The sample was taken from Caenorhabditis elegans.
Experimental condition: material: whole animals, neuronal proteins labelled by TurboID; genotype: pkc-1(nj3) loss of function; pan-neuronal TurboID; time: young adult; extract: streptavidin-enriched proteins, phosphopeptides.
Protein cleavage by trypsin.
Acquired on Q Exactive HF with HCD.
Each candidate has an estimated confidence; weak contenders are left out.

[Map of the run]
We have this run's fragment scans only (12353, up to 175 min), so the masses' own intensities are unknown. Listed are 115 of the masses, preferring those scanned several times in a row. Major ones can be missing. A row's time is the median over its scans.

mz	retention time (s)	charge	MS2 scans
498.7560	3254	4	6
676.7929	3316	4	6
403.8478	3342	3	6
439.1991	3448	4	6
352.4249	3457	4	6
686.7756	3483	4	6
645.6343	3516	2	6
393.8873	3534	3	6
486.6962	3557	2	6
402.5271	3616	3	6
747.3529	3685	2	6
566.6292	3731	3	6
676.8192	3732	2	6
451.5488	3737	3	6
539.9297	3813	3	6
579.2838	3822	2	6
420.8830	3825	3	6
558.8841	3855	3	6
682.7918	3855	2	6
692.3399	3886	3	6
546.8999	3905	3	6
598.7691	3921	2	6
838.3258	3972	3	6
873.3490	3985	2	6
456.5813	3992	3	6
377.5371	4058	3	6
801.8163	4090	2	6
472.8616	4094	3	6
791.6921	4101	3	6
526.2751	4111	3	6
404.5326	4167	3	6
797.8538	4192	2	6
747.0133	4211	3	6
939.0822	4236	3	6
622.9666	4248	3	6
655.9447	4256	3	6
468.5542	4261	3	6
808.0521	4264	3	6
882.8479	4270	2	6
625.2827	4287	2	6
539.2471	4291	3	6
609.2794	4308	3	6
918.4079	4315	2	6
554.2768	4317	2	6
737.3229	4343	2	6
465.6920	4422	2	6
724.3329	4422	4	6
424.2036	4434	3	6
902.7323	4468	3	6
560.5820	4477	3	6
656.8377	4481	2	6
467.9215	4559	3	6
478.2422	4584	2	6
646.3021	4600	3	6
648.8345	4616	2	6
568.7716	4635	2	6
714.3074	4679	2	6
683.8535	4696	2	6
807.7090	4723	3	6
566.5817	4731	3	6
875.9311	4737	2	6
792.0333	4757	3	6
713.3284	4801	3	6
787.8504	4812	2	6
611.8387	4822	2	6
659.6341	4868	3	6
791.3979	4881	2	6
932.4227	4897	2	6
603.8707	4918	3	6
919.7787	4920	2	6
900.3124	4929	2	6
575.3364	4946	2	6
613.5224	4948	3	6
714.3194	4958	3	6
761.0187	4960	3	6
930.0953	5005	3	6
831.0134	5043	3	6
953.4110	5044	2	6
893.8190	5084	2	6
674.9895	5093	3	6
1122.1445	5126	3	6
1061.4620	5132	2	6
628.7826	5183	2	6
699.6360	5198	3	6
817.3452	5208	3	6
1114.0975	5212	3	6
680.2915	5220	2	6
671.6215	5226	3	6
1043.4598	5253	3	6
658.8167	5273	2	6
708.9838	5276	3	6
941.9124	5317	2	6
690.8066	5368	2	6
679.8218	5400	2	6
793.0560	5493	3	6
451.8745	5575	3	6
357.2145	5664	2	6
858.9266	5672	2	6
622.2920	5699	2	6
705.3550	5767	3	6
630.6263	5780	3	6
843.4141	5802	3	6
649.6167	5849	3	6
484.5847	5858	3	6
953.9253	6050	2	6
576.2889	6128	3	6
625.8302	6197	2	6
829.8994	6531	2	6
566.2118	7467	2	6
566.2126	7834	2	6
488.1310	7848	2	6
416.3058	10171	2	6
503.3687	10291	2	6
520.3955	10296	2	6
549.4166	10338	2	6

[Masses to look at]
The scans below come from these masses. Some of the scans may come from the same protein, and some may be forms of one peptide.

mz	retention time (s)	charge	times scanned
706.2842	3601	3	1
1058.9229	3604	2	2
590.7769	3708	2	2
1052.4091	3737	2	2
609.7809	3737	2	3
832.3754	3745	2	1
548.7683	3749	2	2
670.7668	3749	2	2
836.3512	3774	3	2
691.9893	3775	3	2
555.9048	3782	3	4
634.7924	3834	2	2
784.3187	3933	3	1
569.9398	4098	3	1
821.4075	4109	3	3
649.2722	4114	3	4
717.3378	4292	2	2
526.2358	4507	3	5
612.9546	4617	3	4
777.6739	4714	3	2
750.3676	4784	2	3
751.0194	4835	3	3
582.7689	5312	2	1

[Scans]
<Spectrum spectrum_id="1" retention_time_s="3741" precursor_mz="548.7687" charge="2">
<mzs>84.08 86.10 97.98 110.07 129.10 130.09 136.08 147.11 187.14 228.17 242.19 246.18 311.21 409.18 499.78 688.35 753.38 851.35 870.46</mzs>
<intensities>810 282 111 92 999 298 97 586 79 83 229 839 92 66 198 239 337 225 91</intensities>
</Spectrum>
Rank 1: KLS[+79.9663]PTEDVK
Confidence in the match: high
Protein: Kinesin motor domain-containing protein (klp-4, Q8MQ20)
Annotation: immonium K-NH3 = 84.08, immonium L/I = 86.10, y1-H2O = 129.10, y1-NH3 = 130.09, y1 = 147.11, y2-H2O = 228.17, b2 = 242.19, y2 = 246.18, b3-H3PO4 = 311.21, b3 = 409.18, precursor-H3PO4++ = 499.78, y6 = 688.35, b7-H3PO4 = 753.38, b7 = 851.35, y8-H3PO4 = 870.46

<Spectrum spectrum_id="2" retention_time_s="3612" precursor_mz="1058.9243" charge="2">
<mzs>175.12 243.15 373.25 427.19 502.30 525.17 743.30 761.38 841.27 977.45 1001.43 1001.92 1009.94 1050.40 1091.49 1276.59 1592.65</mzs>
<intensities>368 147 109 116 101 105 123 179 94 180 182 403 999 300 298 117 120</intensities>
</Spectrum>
Rank 1: KNS[+79.9663]DSNDNANSEGSDEVVR
Confidence in the match: fairly high
Other possibilities: KNSDS[+79.9663]NDNANSEGSDEVVR (very low)
Protein: Mammalian cell Death Associated Protein related (dap-1, Q22850)
Annotation under the best match: y1 = 175.12, b2 = 243.15, y3 = 373.25, b4-H3PO4 = 427.19, y4 = 502.30, b4 = 525.17, b7-H3PO4 = 743.30, y7 = 761.38, b7 = 841.27, y9 = 977.45, precursor-H3PO4++ = 1009.94, precursor-NH3++ = 1050.40, y10 = 1091.49, y12 = 1276.59, y15 = 1592.65

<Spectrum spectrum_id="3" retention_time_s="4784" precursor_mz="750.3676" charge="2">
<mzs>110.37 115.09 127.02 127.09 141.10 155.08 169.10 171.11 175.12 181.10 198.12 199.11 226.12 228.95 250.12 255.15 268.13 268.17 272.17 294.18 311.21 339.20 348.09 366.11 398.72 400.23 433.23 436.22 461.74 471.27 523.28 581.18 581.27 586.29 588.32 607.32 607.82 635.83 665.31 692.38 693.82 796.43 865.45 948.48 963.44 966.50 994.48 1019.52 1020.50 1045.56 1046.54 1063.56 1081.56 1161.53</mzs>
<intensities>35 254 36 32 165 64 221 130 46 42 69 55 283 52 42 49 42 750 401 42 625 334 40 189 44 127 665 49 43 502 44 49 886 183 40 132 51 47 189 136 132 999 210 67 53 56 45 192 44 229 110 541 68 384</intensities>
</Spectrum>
Rank 1: LGPAPTS[+79.9663]PIDAQPR
Confidence in the match: high
Protein: a variant or close relative of Expressed conserved protein (CELE_M01H9.3, H2L0G8)
Annotation: GP-CO internal = 127.09, PA-CO internal = 141.10, GP internal = 155.08, PA internal = 169.10, b2 = 171.11, y1 = 175.12, PT-H2O internal = 181.10, QP-CO internal = 198.12, PT internal = 199.11, QP internal = 226.12, y2-NH3 = 255.15, b3 = 268.17, y2 = 272.17, a4 = 311.21, b4 = 339.20, PTS[+79.9663]-H2O internal = 348.09, PTS[+79.9663] internal = 366.11, y7++ = 398.72, y3 = 400.23, y8-H3PO4++ = 433.23, y4 = 471.27, y10++ = 581.27, y5 = 586.29, y12++ = 665.31, y13++ = 693.82, y7 = 796.43, y8-H3PO4 = 865.45, y9-H3PO4 = 966.50, y10-H3PO4 = 1063.56, y10 = 1161.53

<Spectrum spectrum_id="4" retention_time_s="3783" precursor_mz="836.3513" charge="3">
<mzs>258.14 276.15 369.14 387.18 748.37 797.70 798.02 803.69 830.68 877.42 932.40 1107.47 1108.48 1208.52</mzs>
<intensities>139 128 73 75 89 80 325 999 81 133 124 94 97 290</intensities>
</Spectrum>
Rank 1: RSTSQNS[+79.9663]NTDKTDDELTEEEK
Confidence in the match: very low
Other possibilities: RSTS[+79.9663]QNSNTDKTDDELTEEEK (very low); RS[+79.9663]TSQNSNTDKTDDELTEEEK (very low); RSTSQNSNT[+79.9663]DKTDDELTEEEK (very low)
Protein: MIF4G domain-containing protein (ifg-1, A0A486WX07), if the peptide is right
Annotation under the best match: y2-H2O = 258.14, y2 = 276.15, y3-H2O = 387.18, y6 = 748.37, precursor-H3PO4+++ = 803.69, precursor-NH3+++ = 830.68, y7 = 877.42, y9 = 1107.47, y9 M+1 = 1108.48, y10 = 1208.52

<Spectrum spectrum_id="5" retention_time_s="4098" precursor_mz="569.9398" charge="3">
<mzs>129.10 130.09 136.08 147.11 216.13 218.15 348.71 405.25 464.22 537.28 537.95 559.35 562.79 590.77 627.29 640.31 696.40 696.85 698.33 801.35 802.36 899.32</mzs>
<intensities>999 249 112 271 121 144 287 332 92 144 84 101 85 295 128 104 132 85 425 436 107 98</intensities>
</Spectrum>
Rank 1: SRSQS[+79.9663]TGDIHEVIAK
Confidence in the match: very low
Other possibilities: SRS[+79.9663]QSTGDIHEVIAK (very low); S[+79.9663]RSQSTGDIHEVIAK (very low); SRSQST[+79.9663]GDIHEVIAK (very low)
Protein: RICTOR_N domain-containing protein (rict-1, G5EFN2)
Annotation under the best match: y1-H2O = 129.10, y1-NH3 = 130.09, y1 = 147.11, y2 = 218.15, y6++ = 348.71, y7++ = 405.25, precursor-H3PO4+++ = 537.28, y5 = 559.35, b11-H3PO4++ = 590.77, b12-H3PO4++ = 640.31, y6 = 696.40, b13-H3PO4++ = 696.85, b8-H3PO4 = 801.35, b8 = 899.32

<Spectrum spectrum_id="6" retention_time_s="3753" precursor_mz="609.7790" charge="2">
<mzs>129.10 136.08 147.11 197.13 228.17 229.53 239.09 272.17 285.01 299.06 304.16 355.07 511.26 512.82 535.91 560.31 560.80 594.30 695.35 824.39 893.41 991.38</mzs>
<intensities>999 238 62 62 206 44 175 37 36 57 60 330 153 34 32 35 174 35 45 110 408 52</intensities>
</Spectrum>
Rank 1: VKS[+79.9663]ETGGFGTR
Confidence in the match: fairly high
Protein: RIM Binding protein (rimb-1, A0A650C2J5)
Annotation: b2 = 228.17, y10-H3PO4++ = 511.26, precursor-H3PO4++ = 560.80, y6 = 594.30, y7 = 695.35, y8 = 824.39, y9-H3PO4 = 893.41, y9 = 991.38

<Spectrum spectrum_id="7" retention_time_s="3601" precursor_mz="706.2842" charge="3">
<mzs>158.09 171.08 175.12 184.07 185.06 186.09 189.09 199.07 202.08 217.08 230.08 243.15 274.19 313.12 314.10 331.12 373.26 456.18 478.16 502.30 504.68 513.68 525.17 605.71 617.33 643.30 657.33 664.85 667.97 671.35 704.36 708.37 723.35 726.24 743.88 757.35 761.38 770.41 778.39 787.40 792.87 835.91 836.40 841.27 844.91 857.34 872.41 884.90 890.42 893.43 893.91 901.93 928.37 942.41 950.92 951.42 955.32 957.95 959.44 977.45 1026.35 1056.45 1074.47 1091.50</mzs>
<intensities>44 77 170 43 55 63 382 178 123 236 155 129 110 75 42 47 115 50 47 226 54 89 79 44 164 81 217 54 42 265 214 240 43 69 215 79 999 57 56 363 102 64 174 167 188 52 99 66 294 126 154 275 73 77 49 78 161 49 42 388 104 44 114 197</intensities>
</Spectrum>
Same neutral mass as scan 2, at another charge and at about the same time. Recurring here: that scan's b4, b7, y1, y3, y4, y7, y9 and y10.
Rank 1: KNS[+79.9663]DSNDNANSEGSDEVVR
Confidence in the match: medium
Other possibilities: KNSDS[+79.9663]NDNANSEGSDEVVR (very low)
Protein: Mammalian cell Death Associated Protein related (dap-1, Q22850)
Annotation under the best match: y1-NH3 = 158.09, y1 = 175.12, SN-H2O internal = 184.07, NA internal = 186.09, SE-CO internal = 189.09, SE-H2O internal = 199.07, SN internal = 202.08, SE internal = 217.08, ND internal = 230.08, b2 = 243.15, y2 = 274.19, NSE-H2O internal = 313.12, NSE internal = 331.12, y3 = 373.26, b8++ = 478.16, y4 = 502.30, b9-H2O++ = 504.68, b9++ = 513.68, b4 = 525.17, b11-NH3++ = 605.71, y5 = 617.33, y6 = 704.36, b6 = 726.24, y7 = 761.38, b7 = 841.27, b8-H3PO4 = 857.34, y8-H2O = 872.41, y8 = 890.42, b9-H3PO4 = 928.37, b8 = 955.32, y9-H2O = 959.44, y9 = 977.45, b9 = 1026.35, y10-NH3 = 1074.47, y10 = 1091.50

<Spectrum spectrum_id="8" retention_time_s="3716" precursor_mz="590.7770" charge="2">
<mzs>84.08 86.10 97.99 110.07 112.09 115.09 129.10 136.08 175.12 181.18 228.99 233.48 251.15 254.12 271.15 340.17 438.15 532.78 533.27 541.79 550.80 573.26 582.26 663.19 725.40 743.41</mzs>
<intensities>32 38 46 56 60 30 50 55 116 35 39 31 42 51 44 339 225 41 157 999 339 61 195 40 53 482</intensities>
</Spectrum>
Rank 1: NRS[+79.9663]PPSLSSR
Confidence in the match: fairly high
Protein: Uncharacterized protein (CELE_Y39A3CL.7, Q965X1)
Annotation: immonium L/I = 86.10, immonium R-NH3 = 112.09, y1 = 175.12, b2-NH3 = 254.12, b2 = 271.15, b3-H3PO4 = 340.17, b3 = 438.15, precursor-H3PO4++ = 541.79, precursor-NH3++ = 582.26, y7-H2O = 725.40, y7 = 743.41

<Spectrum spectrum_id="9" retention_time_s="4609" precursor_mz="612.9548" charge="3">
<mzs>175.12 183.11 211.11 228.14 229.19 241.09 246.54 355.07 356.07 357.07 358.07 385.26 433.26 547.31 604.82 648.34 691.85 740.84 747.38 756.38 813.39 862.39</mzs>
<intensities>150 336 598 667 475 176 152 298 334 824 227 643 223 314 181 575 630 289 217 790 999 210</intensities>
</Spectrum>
Rank 1: LNESSDIDRSPAS[+79.9663]PLR
Confidence in the match: medium
Other possibilities: LNESSDIDRS[+79.9663]PASPLR (very low)
Protein: KH domain-containing protein akap-1 (akap-1, Q09285)
Annotation under the best match: y1 = 175.12, b2-NH3 = 211.11, b2 = 228.14, y3 = 385.26, y8-H3PO4++ = 433.26, y10-H3PO4++ = 547.31, y11-H3PO4++ = 604.82, y12-H3PO4++ = 648.34, y13-H3PO4++ = 691.85, y13++ = 740.84, y14-H3PO4++ = 756.38, y15-H3PO4++ = 813.39, y15++ = 862.39

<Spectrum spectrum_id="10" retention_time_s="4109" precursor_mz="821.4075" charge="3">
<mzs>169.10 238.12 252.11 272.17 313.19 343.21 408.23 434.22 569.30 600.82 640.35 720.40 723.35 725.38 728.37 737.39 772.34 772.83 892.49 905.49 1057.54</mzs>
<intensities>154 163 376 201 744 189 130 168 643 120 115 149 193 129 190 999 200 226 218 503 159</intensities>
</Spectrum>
Rank 1: TAPSKPAPAAPASAATS[+79.9663]PAPAPEAPR
Confidence in the match: low
Other possibilities: TAPSKPAPAAPAS[+79.9663]AATSPAPAPEAPR (very low); TAPSKPAPAAPASAAT[+79.9663]SPAPAPEAPR (very low)
Protein: Microtubule-associated protein homolog maph-1.1 (maph-1.1, P91859)
Annotation under the best match: AP internal = 169.10, y2 = 272.17, PSK internal = 313.19, y3 = 343.21, PAPAA internal = 408.23, y5 = 569.30, b14-H2O++ = 600.82, y6 = 640.35, y7 = 737.39, b10 = 892.49, y9 = 905.49

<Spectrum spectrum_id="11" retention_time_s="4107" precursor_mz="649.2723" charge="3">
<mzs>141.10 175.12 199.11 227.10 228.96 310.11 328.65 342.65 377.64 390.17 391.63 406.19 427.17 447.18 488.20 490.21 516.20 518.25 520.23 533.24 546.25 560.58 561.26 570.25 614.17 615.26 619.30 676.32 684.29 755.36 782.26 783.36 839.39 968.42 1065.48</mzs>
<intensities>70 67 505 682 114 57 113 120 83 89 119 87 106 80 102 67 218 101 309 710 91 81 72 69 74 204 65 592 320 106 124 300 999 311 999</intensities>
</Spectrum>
Rank 1: APS[+79.9663]HDGHVPEYGVNC[+57.0215]AR
Confidence in the match: high
Protein: Probable 3',5'-cyclic-AMP phosphodiesterase pde-4 (pde-4, Q22000)
Annotation: a2 = 141.10, y1 = 175.12, PE-CO internal = 199.11, PE internal = 227.10, HDG internal = 310.11, b7-H3PO4++ = 342.65, PEY internal = 390.17, b7++ = 391.63, y3 = 406.19, b5-H3PO4 = 490.21, y4 = 520.23, y9++ = 533.24, y5 = 619.30, y6 = 676.32, b7-H3PO4 = 684.29, b7 = 782.26, b8-H3PO4 = 783.36, y7 = 839.39, y8 = 968.42, y9 = 1065.48

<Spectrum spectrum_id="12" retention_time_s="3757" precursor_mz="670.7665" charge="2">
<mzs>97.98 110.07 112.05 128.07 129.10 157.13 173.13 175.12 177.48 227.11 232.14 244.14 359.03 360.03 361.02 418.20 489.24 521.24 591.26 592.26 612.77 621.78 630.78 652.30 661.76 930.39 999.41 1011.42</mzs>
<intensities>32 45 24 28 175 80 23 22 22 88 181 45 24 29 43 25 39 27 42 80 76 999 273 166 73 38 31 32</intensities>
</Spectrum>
Rank 1: SRS[+79.9663]YDYAGEGR
Confidence in the match: high
Protein: RIM Binding protein (rimb-1, A0A650C2J5)
Annotation: y1 = 175.12, b2-NH3 = 227.11, y2 = 232.14, b2 = 244.14, y4 = 418.20, y5 = 489.24, b5-H3PO4 = 591.26, precursor-H3PO4++ = 621.78, y6 = 652.30, precursor-H2O++ = 661.76, y8 = 930.39, y9-H3PO4 = 999.41, b9-H3PO4 = 1011.42

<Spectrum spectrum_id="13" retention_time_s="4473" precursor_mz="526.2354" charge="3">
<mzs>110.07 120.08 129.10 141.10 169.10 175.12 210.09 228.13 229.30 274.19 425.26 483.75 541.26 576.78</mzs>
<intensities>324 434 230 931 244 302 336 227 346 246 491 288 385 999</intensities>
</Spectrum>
Rank 1: AS[+79.9663]SVADFEQHHIR
Confidence in the match: low
Other possibilities: ASS[+79.9663]VADFEQHHIR (low)
Protein: Major facilitator superfamily (MFS) profile domain-containing protein (mfsc-1, D1MN75)
Annotation under the best match: immonium H = 110.07, immonium F = 120.08, y1 = 175.12, y3 = 425.26, y7++ = 483.75, y8++ = 541.26, y9++ = 576.78

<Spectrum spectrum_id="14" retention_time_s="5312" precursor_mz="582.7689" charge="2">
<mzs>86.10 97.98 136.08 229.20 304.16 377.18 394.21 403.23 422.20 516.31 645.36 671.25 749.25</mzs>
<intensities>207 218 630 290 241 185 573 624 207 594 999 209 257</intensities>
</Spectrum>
Rank 1: [-17.0265]-QQS[+79.9663]IEIVER
Confidence in the match: high
Protein: MATH domain-containing protein (pqn-87, G2HK03)
Annotation: immonium L/I = 86.10, y2 = 304.16, y3 = 403.23, b4-H3PO4 = 422.20, y4 = 516.31, y5 = 645.36

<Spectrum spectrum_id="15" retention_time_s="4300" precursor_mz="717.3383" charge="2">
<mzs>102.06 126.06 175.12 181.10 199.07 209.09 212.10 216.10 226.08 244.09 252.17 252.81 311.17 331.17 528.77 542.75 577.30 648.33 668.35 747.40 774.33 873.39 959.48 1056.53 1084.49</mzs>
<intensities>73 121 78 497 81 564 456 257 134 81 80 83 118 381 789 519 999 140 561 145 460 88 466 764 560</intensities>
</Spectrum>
Rank 1: VT[+79.9663]PPPDVPSTSTR
Confidence in the match: high
Protein: Phosphatidylinositol 3,4,5-trisphosphate 3-phosphatase and dual-specificity protein phosphatase daf-18 (daf-18, G5EE01)
Annotation: y1 = 175.12, y10++ = 528.77, y11++ = 577.30, y6 = 648.33, precursor-H3PO4++ = 668.35, y7 = 747.40, y9 = 959.48, y10 = 1056.53

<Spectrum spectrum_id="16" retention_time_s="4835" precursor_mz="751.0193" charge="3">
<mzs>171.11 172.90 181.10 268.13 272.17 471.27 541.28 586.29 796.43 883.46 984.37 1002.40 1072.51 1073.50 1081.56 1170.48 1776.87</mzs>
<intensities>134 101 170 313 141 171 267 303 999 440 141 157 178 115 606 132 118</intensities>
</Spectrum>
Rank 1: KFSTNEGAS[+79.9663]PAPTSPIDAQPR
Confidence in the match: very low
Other possibilities: KFS[+79.9663]TNEGASPAPTSPIDAQPR (very low); KFST[+79.9663]NEGASPAPTSPIDAQPR (very low)
Protein: Expressed conserved protein (CELE_M01H9.3, H2L0G8)
Annotation under the best match: y2 = 272.17, y4 = 471.27, y10++ = 541.28, y5 = 586.29, y7 = 796.43, y8 = 883.46, b9-H2O = 984.37, b9 = 1002.40, b11-H3PO4 = 1072.51, y10 = 1081.56, b11 = 1170.48

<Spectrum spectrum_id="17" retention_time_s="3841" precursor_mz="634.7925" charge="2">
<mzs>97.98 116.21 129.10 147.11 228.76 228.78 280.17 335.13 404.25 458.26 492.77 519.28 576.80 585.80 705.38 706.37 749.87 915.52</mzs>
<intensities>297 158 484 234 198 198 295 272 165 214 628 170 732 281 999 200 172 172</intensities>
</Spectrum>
Rank 1: EGS[+79.9663]PLSVDKEK
Confidence in the match: high
Protein: Prion-like-(Q/N-rich)-domain-bearing protein (pqn-15, P91094)
Annotation: y1-H2O = 129.10, y1 = 147.11, y3 = 404.25, y8++ = 458.26, y9-H3PO4++ = 492.77, y4 = 519.28, precursor-H3PO4++ = 585.80, y6 = 705.38, y8 = 915.52

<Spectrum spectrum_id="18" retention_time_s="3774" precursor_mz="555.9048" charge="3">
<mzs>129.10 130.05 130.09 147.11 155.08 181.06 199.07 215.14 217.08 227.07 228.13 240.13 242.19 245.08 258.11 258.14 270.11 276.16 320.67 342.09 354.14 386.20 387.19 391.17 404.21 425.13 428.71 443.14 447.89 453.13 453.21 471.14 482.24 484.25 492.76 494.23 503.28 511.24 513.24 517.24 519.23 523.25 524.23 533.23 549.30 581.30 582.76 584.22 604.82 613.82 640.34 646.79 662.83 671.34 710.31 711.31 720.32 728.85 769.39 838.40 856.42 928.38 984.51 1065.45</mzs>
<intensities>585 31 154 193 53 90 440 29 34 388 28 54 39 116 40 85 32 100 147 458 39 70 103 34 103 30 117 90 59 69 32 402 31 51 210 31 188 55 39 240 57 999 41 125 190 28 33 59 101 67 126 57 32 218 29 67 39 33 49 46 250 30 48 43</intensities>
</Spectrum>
Rank 1: [+42.0106]-S[+79.9663]DDEIKSEHVQEK
Confidence in the match: high
Protein: TOG domain-containing protein (gcn-1, B3CJ34)
Annotation: y1-H2O = 129.10, y1-NH3 = 130.09, y1 = 147.11, SE-H2O internal = 199.07, SE internal = 217.08, b2-H3PO4 = 227.07, VQ internal = 228.13, IK internal = 242.19, DE internal = 245.08, QE internal = 258.11, y2-H2O = 258.14, y2 = 276.16, y5++ = 320.67, b3-H3PO4 = 342.09, SEH internal = 354.14, y3-H2O = 386.20, y3-NH3 = 387.19, y3 = 404.21, y7++ = 428.71, y11+++ = 447.89, SEHV internal = 453.21, b4-H3PO4 = 471.14, KSEH internal = 482.24, y8-NH3++ = 484.25, y8++ = 492.76, EHVQ internal = 494.23, y4 = 503.28, precursor-H3PO4+++ = 523.25, b9-H3PO4++ = 533.23, y9++ = 549.30, b10-H3PO4++ = 582.76, b5-H3PO4 = 584.22, y10-H2O++ = 604.82, y10++ = 613.82, y5 = 640.34, b11-H3PO4++ = 646.79, y11-NH3++ = 662.83, y11++ = 671.34, b12-H3PO4++ = 711.31, y12++ = 728.85, y6 = 769.39, y7-H2O = 838.40, y7 = 856.42, b8-H3PO4 = 928.38, y8 = 984.51, b9-H3PO4 = 1065.45

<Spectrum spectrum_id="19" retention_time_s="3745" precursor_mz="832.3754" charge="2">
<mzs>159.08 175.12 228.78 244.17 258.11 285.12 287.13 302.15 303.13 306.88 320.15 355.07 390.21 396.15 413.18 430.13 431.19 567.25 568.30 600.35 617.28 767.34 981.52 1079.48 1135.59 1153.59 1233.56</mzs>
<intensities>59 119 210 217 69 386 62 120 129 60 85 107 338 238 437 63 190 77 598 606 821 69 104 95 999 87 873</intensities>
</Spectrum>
Rank 1: GSGTQPGPSQS[+79.9663]PISQR
Confidence in the match: fairly high
Protein: Protein unc-50 (unc-50, Q10045)
Annotation: GT internal = 159.08, y1 = 175.12, b4-H2O = 285.12, GTQ internal = 287.13, b4 = 303.13, y3 = 390.21, b5-H2O = 413.18, b5 = 431.19, b7-H2O = 567.25, y11-H3PO4++ = 568.30, y5 = 600.35, y11++ = 617.28, y6 = 767.34, y9-H3PO4 = 981.52, y9 = 1079.48, y11-H3PO4 = 1135.59, y11 = 1233.56

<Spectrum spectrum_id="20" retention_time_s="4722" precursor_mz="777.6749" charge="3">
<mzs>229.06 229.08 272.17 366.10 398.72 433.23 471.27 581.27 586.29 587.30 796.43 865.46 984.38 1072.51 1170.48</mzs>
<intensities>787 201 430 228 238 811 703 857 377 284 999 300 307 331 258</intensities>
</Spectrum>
Rank 1: KFSTNEGAS[+79.9663]PAPTS[+79.9663]PIDAQPR
Confidence in the match: low
Other possibilities: KFS[+79.9663]TNEGASPAPTS[+79.9663]PIDAQPR (very low); KFST[+79.9663]NEGASPAPTS[+79.9663]PIDAQPR (very low)
Protein: Expressed conserved protein (CELE_M01H9.3, H2L0G8)
Annotation under the best match: y2 = 272.17, PTS[+79.9663] internal = 366.10, y7++ = 398.72, y8-H3PO4++ = 433.23, y4 = 471.27, y10++ = 581.27, y5 = 586.29, y7 = 796.43, y8-H3PO4 = 865.46, b9-H2O = 984.38, b11-H3PO4 = 1072.51, b11 = 1170.48

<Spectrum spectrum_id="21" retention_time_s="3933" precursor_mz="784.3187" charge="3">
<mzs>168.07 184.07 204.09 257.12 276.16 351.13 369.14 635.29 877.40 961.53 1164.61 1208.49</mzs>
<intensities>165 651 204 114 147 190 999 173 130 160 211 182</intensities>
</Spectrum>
Rank 1: S[+79.9663]TSQNSNTDKTDDELTEEEK
Confidence in the match: very low
Other possibilities: STS[+79.9663]QNSNTDKTDDELTEEEK (very low); ST[+79.9663]SQNSNTDKTDDELTEEEK (very low); STSQNS[+79.9663]NTDKTDDELTEEEK (very low)
Protein: MIF4G domain-containing protein (ifg-1, A0A486WX07), if the peptide is right
Annotation under the best match: y2 = 276.16, y5 = 635.29, y7 = 877.40, y10 = 1208.49

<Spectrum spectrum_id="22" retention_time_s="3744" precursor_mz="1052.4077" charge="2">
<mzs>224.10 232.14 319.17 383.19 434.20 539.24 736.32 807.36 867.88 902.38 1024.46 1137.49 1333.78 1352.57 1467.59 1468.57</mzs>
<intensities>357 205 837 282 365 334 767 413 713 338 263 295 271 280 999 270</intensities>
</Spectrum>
Rank 1: SDS[+79.9663]PGLDSQNSEASSQDSGR
Confidence in the match: medium
Other possibilities: S[+79.9663]DSPGLDSQNSEASSQDSGR (very low)
Protein: KH domain-containing protein akap-1 (akap-1, Q09285)
Annotation under the best match: y2 = 232.14, y3 = 319.17, PGLD internal = 383.19, y4 = 434.20, b6-H3PO4 = 539.24, y7 = 736.32, y8 = 807.36, y17++ = 867.88, y18-H3PO4++ = 902.38, y11 = 1137.49, y13 = 1352.57, y14 = 1467.59

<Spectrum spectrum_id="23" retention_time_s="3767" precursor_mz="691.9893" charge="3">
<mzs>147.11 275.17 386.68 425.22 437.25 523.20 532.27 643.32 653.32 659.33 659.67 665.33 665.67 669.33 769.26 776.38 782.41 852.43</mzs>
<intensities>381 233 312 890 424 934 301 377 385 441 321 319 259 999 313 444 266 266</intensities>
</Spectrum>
Rank 1: ANRT[+79.9663]PPMTSQQLHEQQK
Confidence in the match: fairly high
Protein: Protein sumv-1 (sumv-1, P46582)
Annotation: y1 = 147.11, y2 = 275.17, b4-H3PO4 = 425.22, b4 = 523.20, y4 = 532.27, precursor-H3PO4+++ = 659.33, y5 = 669.33, y13++ = 776.38, y6 = 782.41

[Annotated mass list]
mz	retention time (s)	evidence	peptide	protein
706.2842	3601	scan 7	KNS[+79.9663]DSNDNANSEGSDEVVR (site uncertain)	dap-1
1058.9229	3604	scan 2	KNS[+79.9663]DSNDNANSEGSDEVVR (site uncertain)	dap-1
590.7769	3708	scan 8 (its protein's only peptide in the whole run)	NRS[+79.9663]PPSLSSR	Uncharacterized protein (Q965X1) (rests on one peptide)
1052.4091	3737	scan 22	SDS[+79.9663]PGLDSQNSEASSQDSGR (site uncertain)	akap-1
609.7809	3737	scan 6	VKS[+79.9663]ETGGFGTR	rimb-1
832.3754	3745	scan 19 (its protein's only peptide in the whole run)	GSGTQPGPSQS[+79.9663]PISQR	unc-50 (rests on one peptide)
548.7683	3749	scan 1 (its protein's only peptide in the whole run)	KLS[+79.9663]PTEDVK	klp-4 (rests on one peptide)
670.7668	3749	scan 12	SRS[+79.9663]YDYAGEGR	rimb-1
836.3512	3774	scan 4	RSTSQNS[+79.9663]NTDKTDDELTEEEK (only a guess)	ifg-1, if the peptide is right
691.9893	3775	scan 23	ANRT[+79.9663]PPMTSQQLHEQQK	sumv-1
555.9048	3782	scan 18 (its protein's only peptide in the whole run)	[+42.0106]-S[+79.9663]DDEIKSEHVQEK	gcn-1 (rests on one peptide)
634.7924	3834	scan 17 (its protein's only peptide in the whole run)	EGS[+79.9663]PLSVDKEK	pqn-15 (rests on one peptide)
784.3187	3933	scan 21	S[+79.9663]TSQNSNTDKTDDELTEEEK (only a guess)	ifg-1, if the peptide is right
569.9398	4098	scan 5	SRSQS[+79.9663]TGDIHEVIAK (site uncertain)	rict-1
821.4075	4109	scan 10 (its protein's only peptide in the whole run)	TAPSKPAPAAPASAATS[+79.9663]PAPAPEAPR (site uncertain)	maph-1.1 (rests on one peptide)
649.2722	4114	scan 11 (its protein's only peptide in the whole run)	APS[+79.9663]HDGHVPEYGVNC[+57.0215]AR	pde-4 (rests on one peptide)
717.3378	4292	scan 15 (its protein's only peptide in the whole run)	VT[+79.9663]PPPDVPSTSTR	daf-18 (rests on one peptide)
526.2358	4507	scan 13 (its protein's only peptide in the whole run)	AS[+79.9663]SVADFEQHHIR (site uncertain)	mfsc-1 (rests on one peptide)
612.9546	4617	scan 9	LNESSDIDRSPAS[+79.9663]PLR (site uncertain)	akap-1
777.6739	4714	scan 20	KFSTNEGAS[+79.9663]PAPTS[+79.9663]PIDAQPR (site uncertain)	Expressed conserved protein (H2L0G8)
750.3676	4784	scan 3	LGPAPTS[+79.9663]PIDAQPR	a variant or close relative of Expressed conserved protein (H2L0G8)
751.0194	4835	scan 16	KFSTNEGAS[+79.9663]PAPTSPIDAQPR (site uncertain)	Expressed conserved protein (H2L0G8)
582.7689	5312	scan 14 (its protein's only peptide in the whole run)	[-17.0265]-QQS[+79.9663]IEIVER	pqn-87 (rests on one peptide)

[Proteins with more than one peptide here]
- Scans 3, 16 and 20: 2 peptides of Expressed conserved protein (CELE_M01H9.3, H2L0G8) or of its close relatives.
- Scans 6 and 12: 2 peptides of RIM Binding protein (rimb-1, A0A650C2J5). These scans cover residues 736-746 and 860-870 of its 1284 residues.
- Scans 9 and 22: 2 peptides of KH domain-containing protein akap-1 (akap-1, Q09285). These scans cover residues 375-390 and 489-508 of its 867 residues.